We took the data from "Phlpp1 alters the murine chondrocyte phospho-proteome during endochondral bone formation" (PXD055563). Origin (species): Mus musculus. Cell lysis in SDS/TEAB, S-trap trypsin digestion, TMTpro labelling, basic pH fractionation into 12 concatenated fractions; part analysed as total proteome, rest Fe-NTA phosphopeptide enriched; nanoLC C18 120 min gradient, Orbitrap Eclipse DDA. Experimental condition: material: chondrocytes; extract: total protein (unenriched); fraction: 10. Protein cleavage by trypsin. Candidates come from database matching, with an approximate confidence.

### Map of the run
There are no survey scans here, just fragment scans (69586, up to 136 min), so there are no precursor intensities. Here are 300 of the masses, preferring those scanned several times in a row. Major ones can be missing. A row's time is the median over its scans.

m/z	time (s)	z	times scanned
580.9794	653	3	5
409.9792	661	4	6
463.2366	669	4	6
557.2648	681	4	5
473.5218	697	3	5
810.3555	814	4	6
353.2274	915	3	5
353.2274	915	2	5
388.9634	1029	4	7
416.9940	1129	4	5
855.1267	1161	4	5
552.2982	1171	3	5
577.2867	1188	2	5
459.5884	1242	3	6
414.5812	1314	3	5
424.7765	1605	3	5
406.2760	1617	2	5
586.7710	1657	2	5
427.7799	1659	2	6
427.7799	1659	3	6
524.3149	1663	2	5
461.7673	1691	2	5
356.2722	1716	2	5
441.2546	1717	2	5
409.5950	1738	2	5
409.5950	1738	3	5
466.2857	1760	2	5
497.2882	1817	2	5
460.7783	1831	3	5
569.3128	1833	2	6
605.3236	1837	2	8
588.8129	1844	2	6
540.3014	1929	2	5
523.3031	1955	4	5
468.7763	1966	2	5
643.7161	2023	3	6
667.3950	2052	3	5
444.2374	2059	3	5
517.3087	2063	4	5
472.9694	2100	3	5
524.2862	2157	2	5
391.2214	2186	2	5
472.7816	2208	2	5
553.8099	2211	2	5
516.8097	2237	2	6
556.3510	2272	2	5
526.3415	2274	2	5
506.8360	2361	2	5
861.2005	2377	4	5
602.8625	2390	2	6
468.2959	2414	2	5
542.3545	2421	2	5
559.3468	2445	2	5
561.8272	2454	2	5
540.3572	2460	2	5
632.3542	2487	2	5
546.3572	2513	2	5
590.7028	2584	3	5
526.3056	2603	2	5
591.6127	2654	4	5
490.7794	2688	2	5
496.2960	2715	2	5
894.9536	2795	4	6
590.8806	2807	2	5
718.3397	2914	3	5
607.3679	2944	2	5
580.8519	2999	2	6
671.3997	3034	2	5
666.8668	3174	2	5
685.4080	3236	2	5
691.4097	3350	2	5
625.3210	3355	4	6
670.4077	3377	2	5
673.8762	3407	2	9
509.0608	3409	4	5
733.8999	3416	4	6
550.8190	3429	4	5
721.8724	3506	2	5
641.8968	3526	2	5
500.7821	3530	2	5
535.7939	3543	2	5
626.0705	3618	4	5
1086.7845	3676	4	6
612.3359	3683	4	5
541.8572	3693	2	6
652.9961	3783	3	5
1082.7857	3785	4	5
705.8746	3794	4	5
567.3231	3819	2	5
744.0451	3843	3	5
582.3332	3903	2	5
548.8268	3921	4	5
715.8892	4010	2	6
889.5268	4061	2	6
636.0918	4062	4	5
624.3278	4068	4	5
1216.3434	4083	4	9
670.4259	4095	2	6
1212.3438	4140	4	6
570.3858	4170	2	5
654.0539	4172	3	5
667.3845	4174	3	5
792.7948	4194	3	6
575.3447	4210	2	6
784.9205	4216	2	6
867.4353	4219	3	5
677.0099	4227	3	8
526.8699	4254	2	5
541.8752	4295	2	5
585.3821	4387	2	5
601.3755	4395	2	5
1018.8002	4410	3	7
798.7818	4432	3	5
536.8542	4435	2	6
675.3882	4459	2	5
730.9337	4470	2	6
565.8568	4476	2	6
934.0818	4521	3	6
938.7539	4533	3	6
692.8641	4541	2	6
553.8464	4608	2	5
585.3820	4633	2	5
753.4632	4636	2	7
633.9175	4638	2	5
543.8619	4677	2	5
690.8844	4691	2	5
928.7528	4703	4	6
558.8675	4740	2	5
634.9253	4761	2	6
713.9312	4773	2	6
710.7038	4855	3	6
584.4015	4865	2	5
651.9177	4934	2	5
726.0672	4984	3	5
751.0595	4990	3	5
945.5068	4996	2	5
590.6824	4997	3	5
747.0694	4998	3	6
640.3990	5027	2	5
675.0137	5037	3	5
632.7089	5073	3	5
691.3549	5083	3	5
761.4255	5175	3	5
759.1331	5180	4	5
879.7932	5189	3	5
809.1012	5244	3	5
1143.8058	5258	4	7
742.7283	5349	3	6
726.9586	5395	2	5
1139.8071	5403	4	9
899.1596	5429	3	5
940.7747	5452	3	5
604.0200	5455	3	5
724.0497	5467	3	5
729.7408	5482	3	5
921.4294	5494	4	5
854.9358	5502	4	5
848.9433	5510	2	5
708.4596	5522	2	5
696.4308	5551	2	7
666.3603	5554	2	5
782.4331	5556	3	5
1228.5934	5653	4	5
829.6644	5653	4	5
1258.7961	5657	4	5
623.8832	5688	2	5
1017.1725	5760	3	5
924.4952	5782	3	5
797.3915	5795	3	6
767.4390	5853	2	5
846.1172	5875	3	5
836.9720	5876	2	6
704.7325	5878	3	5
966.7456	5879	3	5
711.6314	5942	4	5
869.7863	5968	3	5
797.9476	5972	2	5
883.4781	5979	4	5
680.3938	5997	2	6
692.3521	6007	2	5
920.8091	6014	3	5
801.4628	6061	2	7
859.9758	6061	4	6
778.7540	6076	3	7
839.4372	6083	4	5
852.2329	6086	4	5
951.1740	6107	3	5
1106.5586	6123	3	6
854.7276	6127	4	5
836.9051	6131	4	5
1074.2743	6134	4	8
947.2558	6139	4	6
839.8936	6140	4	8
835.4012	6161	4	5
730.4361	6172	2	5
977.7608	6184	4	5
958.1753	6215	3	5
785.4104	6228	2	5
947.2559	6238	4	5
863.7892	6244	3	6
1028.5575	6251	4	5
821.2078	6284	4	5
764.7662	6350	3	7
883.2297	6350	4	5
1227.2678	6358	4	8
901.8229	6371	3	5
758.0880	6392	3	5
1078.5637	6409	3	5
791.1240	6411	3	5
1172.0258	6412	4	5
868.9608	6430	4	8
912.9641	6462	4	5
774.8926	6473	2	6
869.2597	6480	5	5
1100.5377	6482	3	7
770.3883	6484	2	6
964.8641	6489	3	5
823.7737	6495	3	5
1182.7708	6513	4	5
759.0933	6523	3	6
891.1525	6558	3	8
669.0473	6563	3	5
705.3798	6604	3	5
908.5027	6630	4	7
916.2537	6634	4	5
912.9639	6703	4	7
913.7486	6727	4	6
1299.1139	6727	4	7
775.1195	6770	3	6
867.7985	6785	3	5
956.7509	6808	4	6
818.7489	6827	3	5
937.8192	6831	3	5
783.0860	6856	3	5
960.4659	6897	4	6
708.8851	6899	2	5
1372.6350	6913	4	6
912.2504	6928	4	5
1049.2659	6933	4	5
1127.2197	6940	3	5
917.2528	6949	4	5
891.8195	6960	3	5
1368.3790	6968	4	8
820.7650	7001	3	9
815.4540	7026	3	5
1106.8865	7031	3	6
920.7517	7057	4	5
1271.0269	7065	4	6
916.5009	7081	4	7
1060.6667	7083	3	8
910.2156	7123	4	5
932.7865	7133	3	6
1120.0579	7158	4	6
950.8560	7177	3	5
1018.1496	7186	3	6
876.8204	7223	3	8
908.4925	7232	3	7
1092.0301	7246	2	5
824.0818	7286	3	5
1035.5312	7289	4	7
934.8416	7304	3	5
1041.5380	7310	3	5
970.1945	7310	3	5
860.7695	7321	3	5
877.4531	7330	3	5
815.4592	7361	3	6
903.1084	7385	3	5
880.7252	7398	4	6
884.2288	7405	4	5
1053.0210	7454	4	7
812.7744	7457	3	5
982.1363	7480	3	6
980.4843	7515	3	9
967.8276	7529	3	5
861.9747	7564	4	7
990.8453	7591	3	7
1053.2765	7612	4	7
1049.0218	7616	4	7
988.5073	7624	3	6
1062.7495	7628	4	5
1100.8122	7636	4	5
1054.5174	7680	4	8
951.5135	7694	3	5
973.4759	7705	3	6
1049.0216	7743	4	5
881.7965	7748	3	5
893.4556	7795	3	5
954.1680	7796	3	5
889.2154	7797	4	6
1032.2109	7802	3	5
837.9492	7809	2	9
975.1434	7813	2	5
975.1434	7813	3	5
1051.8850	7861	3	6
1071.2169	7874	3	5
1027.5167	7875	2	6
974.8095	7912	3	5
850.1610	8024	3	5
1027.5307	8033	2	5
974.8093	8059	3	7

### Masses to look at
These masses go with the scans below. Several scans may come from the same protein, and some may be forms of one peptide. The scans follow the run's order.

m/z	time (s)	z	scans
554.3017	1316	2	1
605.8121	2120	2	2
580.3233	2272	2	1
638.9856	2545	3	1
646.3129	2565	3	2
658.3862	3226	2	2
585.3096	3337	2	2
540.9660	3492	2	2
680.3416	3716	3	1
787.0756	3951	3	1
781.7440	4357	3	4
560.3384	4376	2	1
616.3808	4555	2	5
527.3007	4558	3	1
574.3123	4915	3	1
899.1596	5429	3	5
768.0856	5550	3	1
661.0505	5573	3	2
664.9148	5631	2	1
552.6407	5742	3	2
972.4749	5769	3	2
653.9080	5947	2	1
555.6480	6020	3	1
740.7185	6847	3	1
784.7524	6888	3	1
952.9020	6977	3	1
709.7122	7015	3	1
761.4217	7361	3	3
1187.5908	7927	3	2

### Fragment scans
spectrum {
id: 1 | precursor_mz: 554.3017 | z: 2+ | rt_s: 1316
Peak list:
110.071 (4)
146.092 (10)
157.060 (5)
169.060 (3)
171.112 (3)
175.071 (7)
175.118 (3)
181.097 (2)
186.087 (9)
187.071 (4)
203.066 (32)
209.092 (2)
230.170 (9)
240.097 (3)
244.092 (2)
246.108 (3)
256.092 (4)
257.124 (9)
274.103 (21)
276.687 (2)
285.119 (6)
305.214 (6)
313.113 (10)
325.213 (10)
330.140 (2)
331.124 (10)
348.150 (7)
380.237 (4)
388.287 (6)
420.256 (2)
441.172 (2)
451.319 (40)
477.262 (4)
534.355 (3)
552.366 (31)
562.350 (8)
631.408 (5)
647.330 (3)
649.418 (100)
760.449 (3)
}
Interpreted peaks: y1 451.319, y2 552.366, y3 649.418, b2 203.066, b3 274.103, b4 331.124, y2-H2O 534.355, y3-H2O 631.408, y4-NH3 760.449, y4-H2O++ 380.237, b3-H2O 256.092, b4-H2O 313.113, b5-H2O 441.172, a2 175.071, a3 246.108, int(GQ) 186.087, int(DA) 187.071, int(DAG) 244.092, int(AGQ) 257.124, intact tag 305.214
Best match: SDAGQPTK[TMTpro]
Certainty: near certain, 99%
From: Serine/threonine-protein kinase WNK1 (Wnk1, P83741)

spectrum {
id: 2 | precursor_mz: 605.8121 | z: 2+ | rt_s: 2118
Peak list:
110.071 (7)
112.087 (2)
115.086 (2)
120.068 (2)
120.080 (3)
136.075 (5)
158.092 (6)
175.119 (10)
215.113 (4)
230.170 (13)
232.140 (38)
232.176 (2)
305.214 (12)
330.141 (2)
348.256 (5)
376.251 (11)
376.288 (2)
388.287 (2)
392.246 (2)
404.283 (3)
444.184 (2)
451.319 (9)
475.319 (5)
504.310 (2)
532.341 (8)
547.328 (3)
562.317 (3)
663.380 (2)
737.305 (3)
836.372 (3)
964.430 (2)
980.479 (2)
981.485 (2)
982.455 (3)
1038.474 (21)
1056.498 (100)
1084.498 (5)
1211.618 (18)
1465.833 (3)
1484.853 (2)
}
Interpreted peaks: y1 175.119, y2 232.140, b1 376.251, b2 475.319, b3 532.341, b4 663.380, y1-NH3 158.092, y2-NH3 215.113, y3-NH3 330.141, y4-NH3 444.184, a1 348.256, imm. R-NH3 112.087, intact tag 305.214
Best match: [TMTpro]-AVGMSNDGR
Certainty: near certain, 99%
From: Serine/threonine-protein kinase WNK1 (Wnk1, P83741)

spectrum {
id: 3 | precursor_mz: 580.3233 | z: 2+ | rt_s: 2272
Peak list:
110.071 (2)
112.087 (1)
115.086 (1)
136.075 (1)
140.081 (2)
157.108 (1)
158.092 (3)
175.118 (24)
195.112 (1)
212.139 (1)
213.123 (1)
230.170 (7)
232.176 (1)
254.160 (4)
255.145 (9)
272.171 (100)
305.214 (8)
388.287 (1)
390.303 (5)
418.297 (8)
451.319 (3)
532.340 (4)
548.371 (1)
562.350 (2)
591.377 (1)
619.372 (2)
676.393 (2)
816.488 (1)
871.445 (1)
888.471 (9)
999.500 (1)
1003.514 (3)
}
Interpreted peaks: y1 175.118, y2 272.171, b1 418.297, b2 532.340, b3 619.372, b4 676.393, b6 888.471, y1-H2O 157.108, y1-NH3 158.092, y2-H2O 254.160, y2-NH3 255.145, b6-NH3 871.445, a1 390.303, a3 591.377, imm. R-NH3 112.087, intact tag 305.214
Best match: [TMTpro]-INSGPDPR
Certainty: near certain, 99%
From: MKIAA3013 protein (Scaf11, Q6ZPE9)

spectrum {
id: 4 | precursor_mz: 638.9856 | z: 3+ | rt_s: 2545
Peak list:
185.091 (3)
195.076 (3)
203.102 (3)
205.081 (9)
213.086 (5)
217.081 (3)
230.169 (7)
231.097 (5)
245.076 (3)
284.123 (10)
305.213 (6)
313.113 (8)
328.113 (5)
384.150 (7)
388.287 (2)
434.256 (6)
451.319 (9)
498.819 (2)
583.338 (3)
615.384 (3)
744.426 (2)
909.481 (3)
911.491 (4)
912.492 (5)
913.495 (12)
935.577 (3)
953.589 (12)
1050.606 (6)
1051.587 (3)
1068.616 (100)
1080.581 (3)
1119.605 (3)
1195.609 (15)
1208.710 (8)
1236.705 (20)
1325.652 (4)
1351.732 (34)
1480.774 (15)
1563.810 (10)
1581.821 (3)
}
Interpreted peaks: y2 205.081, b1 434.256, b3 953.589, b4 1068.616, b5++ 583.338, b6 1236.705, b7 1351.732, b8 1480.774, b9 1581.821, b3-H2O 935.577, b4-H2O 1050.606, b4-NH3 1051.587, b9-H2O 1563.810, a6 1208.710, int(DP-CO) 185.091, int(ET-CO) 203.102, int(DP) 213.086, int(DE-CO) 217.081, int(ET) 231.097, int(DE) 245.076, int(DPA) 284.123, intact tag 305.213
Best match: [TMTpro]-ESK[TMTpro]DPADETEAD
Certainty: near certain, 99%
From: Stathmin (Stmn1, P54227)

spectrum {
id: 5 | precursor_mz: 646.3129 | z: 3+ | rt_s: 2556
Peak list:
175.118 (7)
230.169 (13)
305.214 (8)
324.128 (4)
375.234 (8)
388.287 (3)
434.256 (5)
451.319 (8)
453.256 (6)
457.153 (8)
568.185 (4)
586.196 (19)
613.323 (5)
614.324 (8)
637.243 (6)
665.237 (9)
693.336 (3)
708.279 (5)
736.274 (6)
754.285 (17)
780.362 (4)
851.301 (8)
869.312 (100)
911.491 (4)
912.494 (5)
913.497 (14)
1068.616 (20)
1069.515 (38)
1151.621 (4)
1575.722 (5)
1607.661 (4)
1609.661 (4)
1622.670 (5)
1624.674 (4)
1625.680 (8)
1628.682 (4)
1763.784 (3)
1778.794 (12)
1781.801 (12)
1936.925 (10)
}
Interpreted peaks: y4 457.153, y5 586.196, y8 869.312, b1 434.256, b4 1068.616, y5-H2O 568.185, y8-H2O 851.301, prec 1936.925, intact tag 305.214
Best match: [TMTpro]-ESK[TMTpro]DPADETEAD + a sodium ion in place of a proton (+21.982 Da) (site open)
Certainty: toss-up, 40%
From: Stathmin (Stmn1, P54227), if the peptide is right

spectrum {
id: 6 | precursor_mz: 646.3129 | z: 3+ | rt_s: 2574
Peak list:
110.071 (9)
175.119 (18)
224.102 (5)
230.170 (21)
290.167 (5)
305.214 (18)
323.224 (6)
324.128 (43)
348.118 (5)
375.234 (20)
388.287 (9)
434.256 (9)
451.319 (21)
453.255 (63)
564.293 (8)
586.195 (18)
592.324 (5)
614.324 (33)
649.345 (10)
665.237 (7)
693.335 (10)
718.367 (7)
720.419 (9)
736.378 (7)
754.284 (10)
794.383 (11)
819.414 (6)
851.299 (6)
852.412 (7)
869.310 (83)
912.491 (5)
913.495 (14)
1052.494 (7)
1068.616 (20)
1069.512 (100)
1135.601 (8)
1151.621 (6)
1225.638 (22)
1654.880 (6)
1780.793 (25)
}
Interpreted peaks: y5 586.195, y8 869.310, b1 434.256, b4 1068.616, y8-H2O 851.299, intact tag 305.214
Best match: [TMTpro]-ESK[TMTpro]DPADETEAD + a sodium ion in place of a proton (+21.982 Da) (site open)
Certainty: toss-up, 40%
From: Stathmin (Stmn1, P54227), if the peptide is right

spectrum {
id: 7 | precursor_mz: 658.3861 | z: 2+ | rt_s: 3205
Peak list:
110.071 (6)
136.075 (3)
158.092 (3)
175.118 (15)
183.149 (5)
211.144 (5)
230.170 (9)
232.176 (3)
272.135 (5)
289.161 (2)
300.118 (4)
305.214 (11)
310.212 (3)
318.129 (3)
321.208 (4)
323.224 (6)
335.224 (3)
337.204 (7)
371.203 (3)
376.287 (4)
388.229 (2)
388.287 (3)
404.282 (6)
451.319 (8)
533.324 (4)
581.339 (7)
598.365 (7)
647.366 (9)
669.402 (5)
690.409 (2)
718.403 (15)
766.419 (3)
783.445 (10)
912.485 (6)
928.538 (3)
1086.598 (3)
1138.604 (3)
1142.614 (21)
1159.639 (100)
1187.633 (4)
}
Interpreted peaks: y1 175.118, y2 289.161, y3 388.229, y5 598.365, y6 669.402, y7 783.445, y8 912.485, b1 404.282, b2 533.324, b3 647.366, b4 718.403, b6 928.538, y1-NH3 158.092, y2-NH3 272.135, y3-NH3 371.203, y5-NH3 581.339, y7-NH3 766.419, a1 376.287, a4 690.409, int(PIV) 310.212, intact tag 305.214
Best match: [TMTpro]-VENAPIVNR
Certainty: near certain, 99%
From: F-box only protein 38 (Fbxo38, Q8BMI0)

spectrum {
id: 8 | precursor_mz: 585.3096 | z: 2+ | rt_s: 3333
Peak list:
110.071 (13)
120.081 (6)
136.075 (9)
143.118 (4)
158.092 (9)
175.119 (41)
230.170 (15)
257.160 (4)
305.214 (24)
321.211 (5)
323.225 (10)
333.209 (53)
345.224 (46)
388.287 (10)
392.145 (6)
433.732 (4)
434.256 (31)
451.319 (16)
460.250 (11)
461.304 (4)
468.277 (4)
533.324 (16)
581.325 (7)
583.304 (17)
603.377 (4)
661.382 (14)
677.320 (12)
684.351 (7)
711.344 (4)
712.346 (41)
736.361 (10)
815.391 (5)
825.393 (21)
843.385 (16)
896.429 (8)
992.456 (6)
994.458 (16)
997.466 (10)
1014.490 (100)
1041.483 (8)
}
Interpreted peaks: y1 175.119, y3 345.224, y4 460.250, y6 736.361, b1 434.256, b2 581.325, b4 825.393, b5 896.429, y1-NH3 158.092, y2-NH3 257.160, int(FED) 392.145, imm. F 120.081, intact tag 305.214
Best match: [TMTpro]-EFEDAVR
Certainty: near certain, 99%
From: ER degradation-enhancing alpha-mannosidase-like protein 3 (Edem3, Q2HXL6)

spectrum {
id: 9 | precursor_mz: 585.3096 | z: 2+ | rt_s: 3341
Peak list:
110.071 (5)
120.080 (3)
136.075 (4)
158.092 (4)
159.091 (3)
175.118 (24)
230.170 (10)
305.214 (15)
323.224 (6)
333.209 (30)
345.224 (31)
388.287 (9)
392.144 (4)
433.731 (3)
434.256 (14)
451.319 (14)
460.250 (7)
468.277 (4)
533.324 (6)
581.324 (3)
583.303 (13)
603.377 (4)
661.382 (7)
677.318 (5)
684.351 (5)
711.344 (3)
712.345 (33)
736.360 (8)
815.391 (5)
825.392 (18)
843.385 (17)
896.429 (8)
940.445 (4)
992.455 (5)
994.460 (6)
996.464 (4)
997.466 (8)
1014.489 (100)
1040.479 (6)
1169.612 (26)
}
Same precursor as scan 8 and at about the same time. The peaks in common include scan 8's b1, b2, b4, b5, y1, y3, y4 and y6.
Interpreted peaks: y1 175.118, y3 345.224, y4 460.250, y6 736.360, b1 434.256, b2 581.324, b4 825.392, b5 896.429, y1-NH3 158.092, prec 1169.612, int(FED) 392.144, imm. F 120.080, intact tag 305.214
Best match: [TMTpro]-EFEDAVR
Certainty: near certain, 99%
From: ER degradation-enhancing alpha-mannosidase-like protein 3 (Edem3, Q2HXL6)

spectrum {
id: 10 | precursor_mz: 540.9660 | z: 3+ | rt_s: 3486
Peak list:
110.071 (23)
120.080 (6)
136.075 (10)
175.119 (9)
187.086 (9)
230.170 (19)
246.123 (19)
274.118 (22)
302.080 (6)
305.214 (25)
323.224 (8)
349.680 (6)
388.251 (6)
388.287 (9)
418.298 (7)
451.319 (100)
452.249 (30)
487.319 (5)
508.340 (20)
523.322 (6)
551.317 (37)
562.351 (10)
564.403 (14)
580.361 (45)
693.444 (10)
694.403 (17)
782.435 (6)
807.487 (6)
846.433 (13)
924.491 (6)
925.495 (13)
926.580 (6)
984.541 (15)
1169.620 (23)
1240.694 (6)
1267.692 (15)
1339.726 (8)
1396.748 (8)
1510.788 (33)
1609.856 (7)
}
Interpreted peaks: y1 451.319, y2 580.361, y3 693.444, b1 452.249, b2 551.317, y2-H2O 562.351, b2-CH4SO 487.319, a2 523.322, intact tag 305.214
Best match: [TMTpro]-M[Oxidation]VM[Oxidation]ETIEK[TMTpro]
Certainty: near certain, 99%
From: Splicing factor 3B subunit 1 (Sf3b1, Q99NB9)

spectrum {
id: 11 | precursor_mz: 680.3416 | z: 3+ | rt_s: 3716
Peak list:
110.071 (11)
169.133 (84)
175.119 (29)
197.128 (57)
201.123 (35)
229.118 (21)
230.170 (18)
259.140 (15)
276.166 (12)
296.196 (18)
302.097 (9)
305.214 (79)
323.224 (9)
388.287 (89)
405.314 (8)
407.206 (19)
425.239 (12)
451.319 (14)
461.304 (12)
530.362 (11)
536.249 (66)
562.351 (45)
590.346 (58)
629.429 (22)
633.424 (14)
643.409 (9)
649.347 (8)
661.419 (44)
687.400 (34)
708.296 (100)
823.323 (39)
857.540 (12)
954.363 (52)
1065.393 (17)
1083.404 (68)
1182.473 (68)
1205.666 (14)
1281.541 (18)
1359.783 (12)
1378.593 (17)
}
Interpreted peaks: y1 175.119, y2 276.166, y3 407.206, y4 536.249, y6 708.296, y7 823.323, y8 954.363, y9 1083.404, y10 1182.473, y11 1281.541, y12 1378.593, b2 229.118, b3 661.419, b5 857.540, y2-NH3 259.140, y9-H2O 1065.393, b3-H2O 643.409, a2 201.123, a3 633.424, int(PV-CO) 169.133, int(PV) 197.128, int(PVV) 296.196, int(GDE) 302.097, int(PVVE) 425.239, int(K[TMTpro]P) 530.362, int(EK[TMTpro]) 562.351, int(K[TMTpro]PV) 629.429, intact tag 305.214
Best match: VEK[TMTpro]PVVEMDGDEMTR
Certainty: near certain, 99%
From: Isocitrate dehydrogenase [NADP], mitochondrial (Idh2, P54071)

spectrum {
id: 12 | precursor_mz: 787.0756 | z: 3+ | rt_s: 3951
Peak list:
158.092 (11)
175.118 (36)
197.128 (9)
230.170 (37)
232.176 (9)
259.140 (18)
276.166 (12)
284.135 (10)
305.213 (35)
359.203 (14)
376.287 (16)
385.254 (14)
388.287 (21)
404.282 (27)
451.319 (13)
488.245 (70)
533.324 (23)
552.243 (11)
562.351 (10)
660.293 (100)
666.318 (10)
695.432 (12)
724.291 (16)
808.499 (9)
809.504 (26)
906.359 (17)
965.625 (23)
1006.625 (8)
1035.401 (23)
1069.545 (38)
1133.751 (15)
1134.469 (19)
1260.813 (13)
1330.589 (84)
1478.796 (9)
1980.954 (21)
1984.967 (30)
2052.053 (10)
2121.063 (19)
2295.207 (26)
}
Interpreted peaks: y1 175.118, y2 276.166, y4 552.243, y6 724.291, b1 404.282, b2 533.324, b3 965.625, b6 1260.813, b7++ 695.432, y1-NH3 158.092, y2-NH3 259.140, y3-CH4SO 359.203, y4-CH4SO 488.245, y6-CH4SO 660.293, y8-CH4SO 906.359, y9-CH4SO 1035.401, y10-CH4SO 1134.469, y12-CH4SO 1330.589, a1 376.287, intact tag 305.213
Best match: [TMTpro]-VEK[TMTpro]PVVEMDGDEM[Oxidation]TR
Certainty: near certain, 98%
From: Isocitrate dehydrogenase [NADP], mitochondrial (Idh2, P54071)

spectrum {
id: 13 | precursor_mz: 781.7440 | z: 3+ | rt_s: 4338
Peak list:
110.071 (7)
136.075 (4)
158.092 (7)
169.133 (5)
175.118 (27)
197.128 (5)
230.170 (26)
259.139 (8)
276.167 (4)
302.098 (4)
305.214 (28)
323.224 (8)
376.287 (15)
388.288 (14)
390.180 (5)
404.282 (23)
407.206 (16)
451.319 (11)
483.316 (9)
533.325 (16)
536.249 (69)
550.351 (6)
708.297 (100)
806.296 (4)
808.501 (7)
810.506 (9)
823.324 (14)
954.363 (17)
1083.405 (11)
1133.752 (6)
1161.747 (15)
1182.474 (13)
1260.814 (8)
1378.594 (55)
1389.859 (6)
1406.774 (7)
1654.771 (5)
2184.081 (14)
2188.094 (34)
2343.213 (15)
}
Against scan 11, the neutral mass is about 304.21 Da heavier. Recurring here: that scan's y3, y4, y6, y7, y8, y9, y10 and y12. Shifted by that mass: scan 11's b2 to 533.325, b5 to 1161.747.
Interpreted peaks: y1 175.118, y2 276.167, y3 407.206, y4 536.249, y6 708.297, y7 823.324, y8 954.363, y9 1083.405, y10 1182.474, y12 1378.594, b1 404.282, b2 533.325, b3++ 483.316, b5 1161.747, b6 1260.814, b7 1389.859, y1-NH3 158.092, y2-NH3 259.139, y3-NH3 390.180, y7-NH3 806.296, a1 376.287, a5 1133.752, prec 2343.213, int(PV-CO) 169.133, int(PV) 197.128, int(GDE) 302.098, intact tag 305.214
Best match: [TMTpro]-VEK[TMTpro]PVVEMDGDEMTR
Certainty: near certain, 99%
From: Isocitrate dehydrogenase [NADP], mitochondrial (Idh2, P54071)

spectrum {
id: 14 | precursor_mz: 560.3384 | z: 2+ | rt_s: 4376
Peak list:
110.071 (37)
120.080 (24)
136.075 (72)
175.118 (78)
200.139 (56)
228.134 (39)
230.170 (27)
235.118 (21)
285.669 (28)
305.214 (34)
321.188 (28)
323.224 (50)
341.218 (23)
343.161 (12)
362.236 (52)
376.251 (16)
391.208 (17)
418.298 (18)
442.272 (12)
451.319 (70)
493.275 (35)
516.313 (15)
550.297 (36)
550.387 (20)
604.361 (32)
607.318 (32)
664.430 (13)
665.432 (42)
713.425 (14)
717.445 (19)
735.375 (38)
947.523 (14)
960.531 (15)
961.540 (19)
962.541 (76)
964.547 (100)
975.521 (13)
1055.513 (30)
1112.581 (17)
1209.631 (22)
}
Interpreted peaks: y1 175.118, y4 516.313, b1 376.251, b3 604.361, b4 717.445, intact tag 305.214
Best match: [TMTpro]-ALDLLDR
Certainty: long shot, 20%
Other contenders: [TMTpro]-LADLVER [long shot, 5%]; [TMTpro]-AVELLDR [long shot, 5%]
More than one peptide fits the precursor and some of the fragments.

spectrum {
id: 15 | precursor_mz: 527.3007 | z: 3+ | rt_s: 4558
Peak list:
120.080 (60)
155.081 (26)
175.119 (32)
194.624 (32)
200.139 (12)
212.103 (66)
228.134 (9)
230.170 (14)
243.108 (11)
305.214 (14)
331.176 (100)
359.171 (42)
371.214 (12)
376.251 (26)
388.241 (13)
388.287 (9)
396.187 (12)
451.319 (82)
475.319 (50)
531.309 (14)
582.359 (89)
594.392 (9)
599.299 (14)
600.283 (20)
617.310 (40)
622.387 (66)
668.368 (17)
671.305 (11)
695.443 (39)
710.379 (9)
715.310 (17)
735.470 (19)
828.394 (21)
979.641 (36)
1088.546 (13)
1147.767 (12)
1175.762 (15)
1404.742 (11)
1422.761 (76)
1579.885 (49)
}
Interpreted peaks: y1 175.119, y3 388.241, y3++ 194.624, y5 617.310, b1 376.251, b2 475.319, b3 622.387, b4 735.470, y3-NH3 371.214, y5-H2O 599.299, y5-NH3 600.283, y6-NH3 715.310, y7-NH3 828.394, y9-NH3 1088.546, a3 594.392, prec 1579.885, imm. F 120.080, intact tag 305.214
Best match: [TMTpro]-AVFILDNDGRR
Certainty: near certain, 99%
From: Coatomer subunit zeta-2 (Copz2, Q9JHH9)

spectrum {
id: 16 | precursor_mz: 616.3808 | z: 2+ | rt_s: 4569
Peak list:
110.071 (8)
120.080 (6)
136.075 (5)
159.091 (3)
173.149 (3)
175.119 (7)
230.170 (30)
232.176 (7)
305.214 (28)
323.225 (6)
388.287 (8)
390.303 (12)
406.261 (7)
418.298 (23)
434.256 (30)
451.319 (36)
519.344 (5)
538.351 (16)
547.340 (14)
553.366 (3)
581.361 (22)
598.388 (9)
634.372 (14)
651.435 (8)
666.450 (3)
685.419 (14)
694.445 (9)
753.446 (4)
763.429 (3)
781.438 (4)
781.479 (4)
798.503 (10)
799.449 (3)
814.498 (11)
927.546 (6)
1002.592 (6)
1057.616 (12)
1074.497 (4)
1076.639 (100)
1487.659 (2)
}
Interpreted peaks: y1 175.119, y5 685.419, y6 798.503, b1 434.256, b2 547.340, y6-NH3 781.479, a1 406.261, a2 519.344, intact tag 305.214
Best match: [TMTpro]-ELRRTPR
Certainty: long shot, 35%
From: BTB/POZ domain-containing protein KCTD1 (Kctd1, Q5M956), if the peptide is right

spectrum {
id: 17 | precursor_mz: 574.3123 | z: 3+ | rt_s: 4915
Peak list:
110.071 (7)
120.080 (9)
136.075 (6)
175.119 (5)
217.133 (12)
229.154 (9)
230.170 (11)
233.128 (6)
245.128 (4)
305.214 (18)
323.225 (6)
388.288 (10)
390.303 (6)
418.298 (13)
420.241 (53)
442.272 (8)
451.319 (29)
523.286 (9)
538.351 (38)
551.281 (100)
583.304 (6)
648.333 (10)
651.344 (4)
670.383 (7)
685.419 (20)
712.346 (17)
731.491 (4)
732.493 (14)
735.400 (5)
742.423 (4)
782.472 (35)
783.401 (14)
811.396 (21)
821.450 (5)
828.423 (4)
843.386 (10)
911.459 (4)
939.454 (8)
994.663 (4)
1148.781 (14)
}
Interpreted peaks: y1 451.319, y2 538.351, y3 685.419, y4 782.472, y8++ 651.344, b1 420.241, b2 551.281, b3 648.333, b4 811.396, b5 939.454, a2 523.286, a4 783.401, a5 911.459, int(PF-CO) 217.133, int(PF) 245.128, imm. F 120.080, imm. Y 136.075, intact tag 305.214
Best match: [TMTpro]-DMPYQPFSK[TMTpro]
Certainty: near certain, 99%
From: Eukaryotic translation initiation factor 3 subunit D (Eif3d, O70194)

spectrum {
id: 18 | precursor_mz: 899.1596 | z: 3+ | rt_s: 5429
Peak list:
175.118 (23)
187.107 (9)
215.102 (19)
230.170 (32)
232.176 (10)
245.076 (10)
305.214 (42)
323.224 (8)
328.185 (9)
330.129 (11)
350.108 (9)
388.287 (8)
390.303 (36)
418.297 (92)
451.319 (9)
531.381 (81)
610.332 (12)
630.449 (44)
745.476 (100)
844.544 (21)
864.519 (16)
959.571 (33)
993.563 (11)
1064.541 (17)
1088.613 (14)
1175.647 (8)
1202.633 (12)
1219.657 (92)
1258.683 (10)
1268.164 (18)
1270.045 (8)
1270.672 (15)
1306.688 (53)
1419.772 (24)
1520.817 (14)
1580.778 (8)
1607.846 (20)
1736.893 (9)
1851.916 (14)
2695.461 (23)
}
Interpreted peaks: y1 175.118, y4 864.519, y5 993.563, y7 1219.657, y7++ 610.332, y8 1306.688, y9 1419.772, y10 1520.817, y11 1607.846, y12 1736.893, y13 1851.916, b1 418.297, b2 531.381, b3 630.449, b4 745.476, b5 844.544, b6 959.571, b7 1088.613, b8 1175.647, y7-NH3 1202.633, b9-H2O 1258.683, a1 390.303, prec 2695.461, int(VD-CO) 187.107, int(VD) 215.102, int(DE) 245.076, int(LVD) 328.185, int(DVD) 330.129, intact tag 305.214
Best match: [TMTpro]-LLVDVDESTLSPEEQK[TMTpro]ER
Certainty: near certain, 99%
From: Splicing factor 3B subunit 1 (Sf3b1, Q99NB9)

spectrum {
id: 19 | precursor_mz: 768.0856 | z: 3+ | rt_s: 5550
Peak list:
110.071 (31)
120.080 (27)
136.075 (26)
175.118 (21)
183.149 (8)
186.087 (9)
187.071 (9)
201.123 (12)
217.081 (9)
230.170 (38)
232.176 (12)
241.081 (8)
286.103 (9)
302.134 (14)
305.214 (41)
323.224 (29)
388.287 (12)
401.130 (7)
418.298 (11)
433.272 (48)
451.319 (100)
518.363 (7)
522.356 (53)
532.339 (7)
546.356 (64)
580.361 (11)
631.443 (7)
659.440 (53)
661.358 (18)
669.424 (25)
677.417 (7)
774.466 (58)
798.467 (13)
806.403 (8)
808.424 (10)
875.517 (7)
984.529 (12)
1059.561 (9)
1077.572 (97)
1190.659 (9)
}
Interpreted peaks: y1 451.319, y2 522.356, y3 669.424, y4 798.467, y6 984.529, b1 433.272, b2 546.356, b3 659.440, b4 774.466, b5 875.517, b7 1077.572, b8 1190.659, b7-H2O 1059.561, a2 518.363, a3 631.443, int(QG) 186.087, int(GE) 187.071, int(DT) 217.081, imm. F 120.080, intact tag 305.214
Best match: [TMTpro]-QLLDTSDIQGEEFAK[TMTpro]
Certainty: near certain, 99%
From: Receptor-interacting serine/threonine-protein kinase 2 (Ripk2, P58801)

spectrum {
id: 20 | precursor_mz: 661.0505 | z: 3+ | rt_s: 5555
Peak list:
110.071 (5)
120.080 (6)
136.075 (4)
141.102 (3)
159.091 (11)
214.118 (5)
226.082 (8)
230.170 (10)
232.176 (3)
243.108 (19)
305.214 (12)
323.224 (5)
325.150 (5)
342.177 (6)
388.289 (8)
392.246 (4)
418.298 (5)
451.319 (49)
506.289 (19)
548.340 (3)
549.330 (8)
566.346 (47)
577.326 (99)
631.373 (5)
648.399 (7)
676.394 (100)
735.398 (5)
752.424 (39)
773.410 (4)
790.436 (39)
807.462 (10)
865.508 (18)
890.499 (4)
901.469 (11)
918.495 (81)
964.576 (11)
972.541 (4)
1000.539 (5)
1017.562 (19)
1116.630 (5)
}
Interpreted peaks: y1 451.319, y2 566.346, y3 752.424, y4 865.508, y5 964.576, b1 392.246, b2 506.289, b3 577.326, b4 676.394, b5 790.436, b6 918.495, b7 1017.562, b8 1116.630, y2-H2O 548.340, y3-NH3 735.398, b5-NH3 773.410, b6-NH3 901.469, b7-NH3 1000.539, a3 549.330, a4 648.399, a6 890.499, int(VN) 214.118, int(NQ) 243.108, int(VNQ) 342.177, imm. W 159.091, intact tag 305.214
Best match: [TMTpro]-SNAVNQVVLWDK[TMTpro]
Certainty: near certain, 99%
From: Adipocyte-related X-chromosome expressed sequence 1 (Arxes1, C0HK79)

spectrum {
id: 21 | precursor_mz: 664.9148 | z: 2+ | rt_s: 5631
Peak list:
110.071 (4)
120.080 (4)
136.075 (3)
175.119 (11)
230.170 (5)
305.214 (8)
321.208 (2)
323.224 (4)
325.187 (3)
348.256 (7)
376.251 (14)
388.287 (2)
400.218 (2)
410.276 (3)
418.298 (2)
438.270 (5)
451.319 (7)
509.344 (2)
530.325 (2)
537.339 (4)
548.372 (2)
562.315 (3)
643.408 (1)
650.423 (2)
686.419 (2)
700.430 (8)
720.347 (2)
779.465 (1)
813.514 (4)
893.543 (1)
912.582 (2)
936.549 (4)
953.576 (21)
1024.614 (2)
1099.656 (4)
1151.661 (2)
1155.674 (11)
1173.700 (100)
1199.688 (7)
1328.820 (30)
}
Interpreted peaks: y1 175.119, y6 686.419, y9 953.576, b1 376.251, b3 530.325, b4 643.408, b5 700.430, b6 813.514, b7 912.582, y3-NH3 400.218, y9-NH3 936.549, a1 348.256, prec 1328.820, int(PGLG) 325.187, int(PGLGL) 438.270, int(PGLGLV) 537.339, intact tag 305.214
Best match: [TMTpro]-APGLGLVLER
Certainty: near certain, 99%
From: Pseudouridylate synthase 1 homolog (Pus1, Q9WU56)

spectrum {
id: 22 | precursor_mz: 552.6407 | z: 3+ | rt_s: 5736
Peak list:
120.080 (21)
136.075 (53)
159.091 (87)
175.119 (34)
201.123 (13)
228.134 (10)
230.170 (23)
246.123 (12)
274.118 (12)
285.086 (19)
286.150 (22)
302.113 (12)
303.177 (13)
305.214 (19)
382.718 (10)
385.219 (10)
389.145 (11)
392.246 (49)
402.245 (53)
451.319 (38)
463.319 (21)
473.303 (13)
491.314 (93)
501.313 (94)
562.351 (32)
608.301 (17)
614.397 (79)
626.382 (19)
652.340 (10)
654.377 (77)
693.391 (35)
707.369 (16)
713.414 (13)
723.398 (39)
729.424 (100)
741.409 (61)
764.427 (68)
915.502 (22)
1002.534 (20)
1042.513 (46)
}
Interpreted peaks: y1 175.119, y2 303.177, y3 402.245, y4 501.313, y5 614.397, y6 729.424, y7 915.502, y8 1002.534, b1 392.246, b2 491.314, b3 654.377, b4 741.409, b6 1042.513, y2-NH3 286.150, y3-NH3 385.219, b2-H2O 473.303, b4-H2O 723.398, a2 463.319, a3 626.382, a4 713.414, int(VQ) 228.134, int(SW-CO) 246.123, int(SW) 274.118, int(WD) 302.113, int(SWD) 389.145, imm. Y 136.075, imm. W 159.091, intact tag 305.214
Best match: [TMTpro]-SVYSWDIVVQR
Certainty: near certain, 99%
From: Eukaryotic translation initiation factor 3 subunit D (Eif3d, O70194)

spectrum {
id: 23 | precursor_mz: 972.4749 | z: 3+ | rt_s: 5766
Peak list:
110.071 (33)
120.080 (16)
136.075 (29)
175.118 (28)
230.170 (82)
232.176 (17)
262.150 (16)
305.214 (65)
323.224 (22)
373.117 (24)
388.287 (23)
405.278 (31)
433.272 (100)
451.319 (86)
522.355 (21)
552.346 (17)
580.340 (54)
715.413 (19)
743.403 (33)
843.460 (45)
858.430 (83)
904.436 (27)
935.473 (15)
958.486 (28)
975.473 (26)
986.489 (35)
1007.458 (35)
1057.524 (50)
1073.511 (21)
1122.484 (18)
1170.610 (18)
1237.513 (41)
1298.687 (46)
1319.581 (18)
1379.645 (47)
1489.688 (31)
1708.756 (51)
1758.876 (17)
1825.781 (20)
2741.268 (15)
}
Interpreted peaks: y1 451.319, y2 522.355, y6 958.486, y7 1073.511, y9 1319.581, y11 1489.688, b1 433.272, b2 580.340, b3 743.403, b4 858.430, b5 986.489, b6 1057.524, b7 1170.610, a1 405.278, a2 552.346, a3 715.413, imm. F 120.080, imm. Y 136.075, intact tag 305.214
Best match: [TMTpro]-QFYDQALQQAVMDDDANNAK[TMTpro] plus a sodium ion in place of a proton (+21.982 Da), site not determined
Certainty: very likely, 90%
From: CD81 antigen (Cd81, P35762)

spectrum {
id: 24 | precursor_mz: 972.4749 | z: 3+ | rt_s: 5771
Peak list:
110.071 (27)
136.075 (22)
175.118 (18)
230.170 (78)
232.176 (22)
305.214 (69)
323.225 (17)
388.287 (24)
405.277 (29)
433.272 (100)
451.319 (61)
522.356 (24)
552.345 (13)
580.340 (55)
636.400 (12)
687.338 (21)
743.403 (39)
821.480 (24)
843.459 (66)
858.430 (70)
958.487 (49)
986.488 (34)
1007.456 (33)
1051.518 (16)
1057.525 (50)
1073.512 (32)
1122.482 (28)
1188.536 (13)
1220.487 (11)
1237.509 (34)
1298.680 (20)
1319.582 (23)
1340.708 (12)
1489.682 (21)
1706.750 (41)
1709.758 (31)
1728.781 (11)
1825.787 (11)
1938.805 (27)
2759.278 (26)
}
Same precursor as scan 23 and at about the same time. The peaks in common include that scan's b5, b6, y1, y2, y6, y7, y9 and y11.
Interpreted peaks: y1 451.319, y2 522.356, y3 636.400, y5 821.480, y6 958.487, y7 1073.512, y8 1188.536, y9 1319.582, y11 1489.682, b1 433.272, b2 580.340, b3 743.403, b4 858.430, b5 986.488, b6 1057.525, y13-NH3 1728.781, a1 405.277, a2 552.345, imm. Y 136.075, intact tag 305.214
Best match: [TMTpro]-QFYDQALQQAVMDDDANNAK[TMTpro] and a sodium ion in place of a proton (+21.982 Da), position not fixed by the fragments
Certainty: very likely, 90%
From: CD81 antigen (Cd81, P35762)

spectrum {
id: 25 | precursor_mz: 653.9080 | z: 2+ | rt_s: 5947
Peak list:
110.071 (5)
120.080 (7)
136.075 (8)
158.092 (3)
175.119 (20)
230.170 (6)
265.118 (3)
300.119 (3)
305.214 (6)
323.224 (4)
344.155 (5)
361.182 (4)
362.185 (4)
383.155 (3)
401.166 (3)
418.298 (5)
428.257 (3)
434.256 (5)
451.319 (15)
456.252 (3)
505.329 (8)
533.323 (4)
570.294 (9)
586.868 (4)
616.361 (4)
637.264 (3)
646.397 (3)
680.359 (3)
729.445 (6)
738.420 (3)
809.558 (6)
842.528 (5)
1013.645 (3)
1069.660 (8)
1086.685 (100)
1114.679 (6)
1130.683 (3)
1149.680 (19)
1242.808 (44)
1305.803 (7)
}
Interpreted peaks: y1 175.119, b1 434.256, b2 533.323, b3 680.359, y1-NH3 158.092, y7-CH4SO 809.558, b3-CH4SO 616.361, b4-CH4SO 729.445, b5-CH4SO 842.528, b7-H2O 1114.679, a2 505.329, intact tag 305.214
Best match: [TMTpro]-EVM[Oxidation]LILIR
Certainty: very likely, 90%
From: Splicing factor 3B subunit 1 (Sf3b1, Q99NB9)

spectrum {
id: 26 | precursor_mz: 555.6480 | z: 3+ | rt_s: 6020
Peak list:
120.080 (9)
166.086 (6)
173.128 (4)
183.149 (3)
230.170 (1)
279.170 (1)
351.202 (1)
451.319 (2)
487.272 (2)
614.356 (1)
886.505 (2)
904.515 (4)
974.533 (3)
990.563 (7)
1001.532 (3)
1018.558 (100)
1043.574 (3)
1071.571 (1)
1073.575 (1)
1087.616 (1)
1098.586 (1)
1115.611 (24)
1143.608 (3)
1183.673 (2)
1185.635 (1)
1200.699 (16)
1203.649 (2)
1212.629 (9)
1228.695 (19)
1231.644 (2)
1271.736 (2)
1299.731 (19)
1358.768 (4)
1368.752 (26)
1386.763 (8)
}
Interpreted peaks: y1 166.086, y2 279.170, b6 904.515, b7 1018.558, b8 1115.611, b9 1228.695, b10 1299.731, b11 1386.763, b6-H2O 886.505, b7-NH3 1001.532, b8-NH3 1098.586, b11-H2O 1368.752, a7 990.563, a8 1087.616, a9 1200.699, a10 1271.736, a11 1358.768, imm. F 120.080
Best match: [TMTpro]-GRPTSTNPIASIF
Certainty: near certain, 99%
From: Isocitrate dehydrogenase [NADP], mitochondrial (Idh2, P54071)

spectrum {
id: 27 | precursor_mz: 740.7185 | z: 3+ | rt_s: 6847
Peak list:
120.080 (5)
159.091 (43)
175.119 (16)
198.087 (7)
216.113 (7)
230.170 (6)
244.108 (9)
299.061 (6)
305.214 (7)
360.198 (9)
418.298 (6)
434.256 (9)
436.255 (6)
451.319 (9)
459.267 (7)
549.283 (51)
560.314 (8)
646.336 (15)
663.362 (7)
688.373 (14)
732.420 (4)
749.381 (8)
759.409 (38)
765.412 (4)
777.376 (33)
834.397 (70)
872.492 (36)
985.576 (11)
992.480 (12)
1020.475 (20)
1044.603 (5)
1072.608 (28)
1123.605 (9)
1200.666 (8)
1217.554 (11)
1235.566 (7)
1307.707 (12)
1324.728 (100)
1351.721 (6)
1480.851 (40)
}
Interpreted peaks: y1 175.119, y3 360.198, y4 459.267, y5 560.314, y6 688.373, y7 759.409, y8 872.492, y9 985.576, y10 1072.608, y11 1200.666, b1 434.256, b2 549.283, b3 646.336, b4 777.376, b5 834.397, b6 1020.475, b8 1235.566, b8-H2O 1217.554, a4 749.381, a6 992.480, int(GW-CO) 216.113, int(GW) 244.108, imm. W 159.091, intact tag 305.214
Best match: [TMTpro]-EDPMGWQSLLAQTVANR
Certainty: near certain, 99%
From: Anaphase-promoting complex subunit 1 (Anapc1, P53995)

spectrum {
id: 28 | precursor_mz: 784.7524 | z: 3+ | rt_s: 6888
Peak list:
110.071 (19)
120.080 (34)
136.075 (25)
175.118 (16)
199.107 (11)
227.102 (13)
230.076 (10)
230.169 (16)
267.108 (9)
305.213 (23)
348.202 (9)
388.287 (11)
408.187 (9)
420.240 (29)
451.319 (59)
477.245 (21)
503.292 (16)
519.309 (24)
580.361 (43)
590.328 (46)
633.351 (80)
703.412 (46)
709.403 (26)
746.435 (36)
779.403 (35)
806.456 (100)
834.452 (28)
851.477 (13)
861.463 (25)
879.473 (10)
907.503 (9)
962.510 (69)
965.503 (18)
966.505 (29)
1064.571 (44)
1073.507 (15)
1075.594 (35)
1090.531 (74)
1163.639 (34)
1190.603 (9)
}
Interpreted peaks: y1 175.118, y4 503.292, y6 779.403, y8 965.503, y9 1064.571, y10 1163.639, b1 420.240, b2 519.309, b3 633.351, b4 746.435, b5 861.463, b7 1090.531, b7-NH3 1073.507, int(DN) 230.076, imm. F 120.080, intact tag 305.213
Best match: [TMTpro]-DVNLDNDVVVSVFETNIR
Certainty: near certain, 99%
From: ER degradation-enhancing alpha-mannosidase-like protein 3 (Edem3, Q2HXL6)

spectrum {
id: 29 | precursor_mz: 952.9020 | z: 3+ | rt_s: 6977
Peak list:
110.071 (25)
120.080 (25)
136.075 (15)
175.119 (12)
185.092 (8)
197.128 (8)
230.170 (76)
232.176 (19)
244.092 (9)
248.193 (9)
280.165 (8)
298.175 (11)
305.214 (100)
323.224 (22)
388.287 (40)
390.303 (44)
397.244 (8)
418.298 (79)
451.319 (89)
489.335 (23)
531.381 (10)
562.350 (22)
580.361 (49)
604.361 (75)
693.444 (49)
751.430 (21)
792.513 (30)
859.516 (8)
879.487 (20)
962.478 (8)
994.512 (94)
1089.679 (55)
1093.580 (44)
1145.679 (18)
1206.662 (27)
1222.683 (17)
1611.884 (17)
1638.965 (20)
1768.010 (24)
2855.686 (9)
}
Interpreted peaks: y1 451.319, y2 580.361, y3 693.444, y4 792.513, y7 1089.679, b1 418.298, b2 489.335, b3 604.361, b4 751.430, b5 879.487, b6 994.512, b7 1093.580, b8 1206.662, b9 1638.965, b10 1768.010, y2-H2O 562.350, a1 390.303, int(PS) 185.092, int(QD) 244.092, int(PSI-H2O) 280.165, int(PSI) 298.175, int(PSIV) 397.244, imm. F 120.080, intact tag 305.214
Best match: [TMTpro]-IADFQDVLK[TMTpro]EPSIVLEK[TMTpro]
Certainty: near certain, 99%
From: TBC1 domain family member 13 (Tbc1d13, Q8R3D1)

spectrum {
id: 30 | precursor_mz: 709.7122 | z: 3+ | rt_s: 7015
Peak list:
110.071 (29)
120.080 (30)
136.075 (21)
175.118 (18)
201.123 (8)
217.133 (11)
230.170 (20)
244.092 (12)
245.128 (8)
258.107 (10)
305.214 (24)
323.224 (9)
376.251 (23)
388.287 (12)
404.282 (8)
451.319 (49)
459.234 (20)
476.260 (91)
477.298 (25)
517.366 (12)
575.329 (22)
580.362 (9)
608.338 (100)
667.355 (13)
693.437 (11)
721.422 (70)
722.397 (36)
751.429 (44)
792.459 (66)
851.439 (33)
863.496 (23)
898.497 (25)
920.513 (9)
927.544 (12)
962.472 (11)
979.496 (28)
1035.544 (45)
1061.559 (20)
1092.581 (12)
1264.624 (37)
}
Interpreted peaks: y1 175.118, y4 476.260, y5 575.329, y6 722.397, y7 851.439, y8 979.496, y9 1092.581, y11 1264.624, b1 376.251, b2 477.298, b3 608.338, b4 721.422, b5 792.459, b6 863.496, b7 920.513, b8 1035.544, y4-NH3 459.234, y8-NH3 962.472, int(PF-CO) 217.133, int(AGD) 244.092, int(PF) 245.128, int(QE) 258.107, imm. F 120.080, intact tag 305.214
Best match: [TMTpro]-ATMIAAGDLQEFVPFGR
Certainty: near certain, 99%
From: Anaphase-promoting complex subunit 1 (Anapc1, P53995)
Another precursor seems to contribute: [TMTpro]-AFLDFYHSFLEK[TMTpro] (3+, m/z 709.06): y1 451.319, y2 580.362, b4 751.429, b5 898.497, y5 927.544, b6 1061.559

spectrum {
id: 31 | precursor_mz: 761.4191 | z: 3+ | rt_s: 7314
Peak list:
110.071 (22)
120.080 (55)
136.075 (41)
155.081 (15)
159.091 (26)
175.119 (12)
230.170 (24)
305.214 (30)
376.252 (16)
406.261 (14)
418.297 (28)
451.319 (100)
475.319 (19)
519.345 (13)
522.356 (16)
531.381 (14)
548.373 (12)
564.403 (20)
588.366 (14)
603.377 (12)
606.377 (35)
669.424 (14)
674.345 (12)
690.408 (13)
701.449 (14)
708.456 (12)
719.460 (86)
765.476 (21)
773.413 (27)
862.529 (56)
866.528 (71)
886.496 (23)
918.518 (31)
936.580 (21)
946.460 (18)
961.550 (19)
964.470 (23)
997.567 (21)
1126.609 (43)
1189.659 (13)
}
Interpreted peaks: y1 451.319, y2 564.403, y4 708.456, y5 765.476, y6 862.529, b1 406.261, b2 519.345, b3 606.377, b4 719.460, b5 866.528, b6 997.567, b7 1126.609, b3-H2O 588.366, b4-H2O 701.449, int(PG) 155.081, imm. F 120.080, imm. Y 136.075, intact tag 305.214
Best match: [TMTpro]-TLSIFMEYMPGGSIK[TMTpro]
Certainty: near certain, 99%
From: mitogen-activated protein kinase kinase kinase (Map3k2, G5E8L8)
Another precursor seems to contribute: [TMTpro]-AAGVSVEPFWPGLFAK[TMTpro] (3+, m/z 762.10): y2 522.356, b4 603.377, y3 669.424, b5 690.408, b7 918.518, y6 936.580

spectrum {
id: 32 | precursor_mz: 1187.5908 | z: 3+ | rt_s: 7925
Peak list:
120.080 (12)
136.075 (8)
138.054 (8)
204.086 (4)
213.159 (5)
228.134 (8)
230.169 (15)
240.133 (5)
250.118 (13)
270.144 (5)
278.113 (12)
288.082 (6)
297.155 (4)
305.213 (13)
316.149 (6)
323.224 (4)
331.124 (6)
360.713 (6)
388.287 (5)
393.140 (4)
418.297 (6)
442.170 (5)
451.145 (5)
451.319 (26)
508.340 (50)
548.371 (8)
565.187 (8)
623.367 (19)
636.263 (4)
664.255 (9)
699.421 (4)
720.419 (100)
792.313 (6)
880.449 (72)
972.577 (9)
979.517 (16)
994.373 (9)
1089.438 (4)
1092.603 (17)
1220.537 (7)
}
Interpreted peaks: y1 451.319, y2 508.340, y3 623.367, y4 720.419, y4++ 360.713, y5 880.449, y6 979.517, y7 1092.603, b2 278.113, b3 393.140, b5 565.187, b6 664.255, b7 792.313, b9 994.373, b11 1220.537, b10-H2O 1089.438, a2 250.118, a6 636.263, int(VL) 213.159, int(VQ) 228.134, int(DGD) 288.082, int(SDI) 316.149, int(QSD) 331.124, int(YDGD) 451.145, imm. F 120.080, imm. Y 136.075, intact tag 305.213
Best match: NYDGDVQSDILAQGFGSLGLMTSVLVC[Carbamidomethyl]PDGK[TMTpro]
Certainty: very likely, 90%
From: Isocitrate dehydrogenase [NADP], mitochondrial (Idh2, P54071)

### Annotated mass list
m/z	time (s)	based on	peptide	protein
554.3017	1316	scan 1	SDAGQPTK[TMTpro]	Wnk1
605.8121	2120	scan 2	[TMTpro]-AVGMSNDGR	Wnk1
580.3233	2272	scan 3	[TMTpro]-INSGPDPR	Scaf11
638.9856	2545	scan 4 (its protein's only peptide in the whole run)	[TMTpro]-ESK[TMTpro]DPADETEAD	Stmn1 (rests on one peptide)
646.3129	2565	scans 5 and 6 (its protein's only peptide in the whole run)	[TMTpro]-ESK[TMTpro]DPADETEAD with a sodium ion in place of a proton (+21.982 Da) (unlocalised) (only a guess)	Stmn1, if the peptide is right (rests on one peptide)
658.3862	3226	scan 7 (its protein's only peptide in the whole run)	[TMTpro]-VENAPIVNR	Fbxo38 (rests on one peptide)
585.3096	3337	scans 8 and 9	[TMTpro]-EFEDAVR	Edem3
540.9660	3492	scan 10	[TMTpro]-M[Oxidation]VM[Oxidation]ETIEK[TMTpro]	Sf3b1
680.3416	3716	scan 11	VEK[TMTpro]PVVEMDGDEMTR	Idh2
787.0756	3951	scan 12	[TMTpro]-VEK[TMTpro]PVVEMDGDEM[Oxidation]TR	Idh2
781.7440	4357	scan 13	[TMTpro]-VEK[TMTpro]PVVEMDGDEMTR	Idh2
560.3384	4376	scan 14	[TMTpro]-ALDLLDR (only a guess)	-
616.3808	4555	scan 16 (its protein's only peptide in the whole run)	[TMTpro]-ELRRTPR (only a guess)	Kctd1, if the peptide is right (rests on one peptide)
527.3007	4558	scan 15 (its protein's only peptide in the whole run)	[TMTpro]-AVFILDNDGRR	Copz2 (rests on one peptide)
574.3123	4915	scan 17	[TMTpro]-DMPYQPFSK[TMTpro]	Eif3d
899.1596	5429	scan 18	[TMTpro]-LLVDVDESTLSPEEQK[TMTpro]ER	Sf3b1
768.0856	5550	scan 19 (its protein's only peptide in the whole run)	[TMTpro]-QLLDTSDIQGEEFAK[TMTpro]	Ripk2 (rests on one peptide)
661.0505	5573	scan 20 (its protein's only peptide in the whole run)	[TMTpro]-SNAVNQVVLWDK[TMTpro]	Arxes1 (rests on one peptide)
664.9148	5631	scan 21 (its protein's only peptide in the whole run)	[TMTpro]-APGLGLVLER	Pus1 (rests on one peptide)
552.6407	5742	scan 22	[TMTpro]-SVYSWDIVVQR	Eif3d
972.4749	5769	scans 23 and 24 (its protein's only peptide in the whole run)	[TMTpro]-QFYDQALQQAVMDDDANNAK[TMTpro], carrying a sodium ion in place of a proton (+21.982 Da) at an undetermined site	Cd81 (rests on one peptide)
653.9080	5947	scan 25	[TMTpro]-EVM[Oxidation]LILIR	Sf3b1
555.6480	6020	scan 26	[TMTpro]-GRPTSTNPIASIF	Idh2
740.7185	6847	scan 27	[TMTpro]-EDPMGWQSLLAQTVANR	Anapc1
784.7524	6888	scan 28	[TMTpro]-DVNLDNDVVVSVFETNIR	Edem3
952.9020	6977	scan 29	[TMTpro]-IADFQDVLK[TMTpro]EPSIVLEK[TMTpro]	Tbc1d13
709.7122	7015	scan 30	[TMTpro]-ATMIAAGDLQEFVPFGR	Anapc1
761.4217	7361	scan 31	[TMTpro]-TLSIFMEYMPGGSIK[TMTpro]	Map3k2
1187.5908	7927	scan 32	NYDGDVQSDILAQGFGSLGLMTSVLVC[Carbamidomethyl]PDGK[TMTpro]	Idh2

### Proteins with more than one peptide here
- Scans 1 and 2: 2 peptides of Serine/threonine-protein kinase WNK1 (Wnk1, P83741). These scans cover residues 211-219 and 1930-1937 of its 2377 residues.
- Scans 8, 9 and 28: 2 peptides of ER degradation-enhancing alpha-mannosidase-like protein 3 (Edem3, Q2HXL6). These scans cover residues 123-129 and 134-151 of its 931 residues.
- Scans 10, 18 and 25: 3 peptides of Splicing factor 3B subunit 1 (Sf3b1, Q99NB9). These scans cover residues 478-495, 768-775 and 867-874 of its 1304 residues.
- Scans 11, 12, 13, 26 and 32: 3 peptides of Isocitrate dehydrogenase [NADP], mitochondrial (Idh2, P54071). These scans cover residues 46-60, 310-340 and 361-373 of its 452 residues.
- Scans 17 and 22: 2 peptides of Eukaryotic translation initiation factor 3 subunit D (Eif3d, O70194). These scans cover residues 27-35 and 261-271 of its 548 residues.
- Scans 27 and 30: 2 peptides of Anaphase-promoting complex subunit 1 (Anapc1, P53995). These scans cover residues 9-25 and 1710-1726 of its 1944 residues.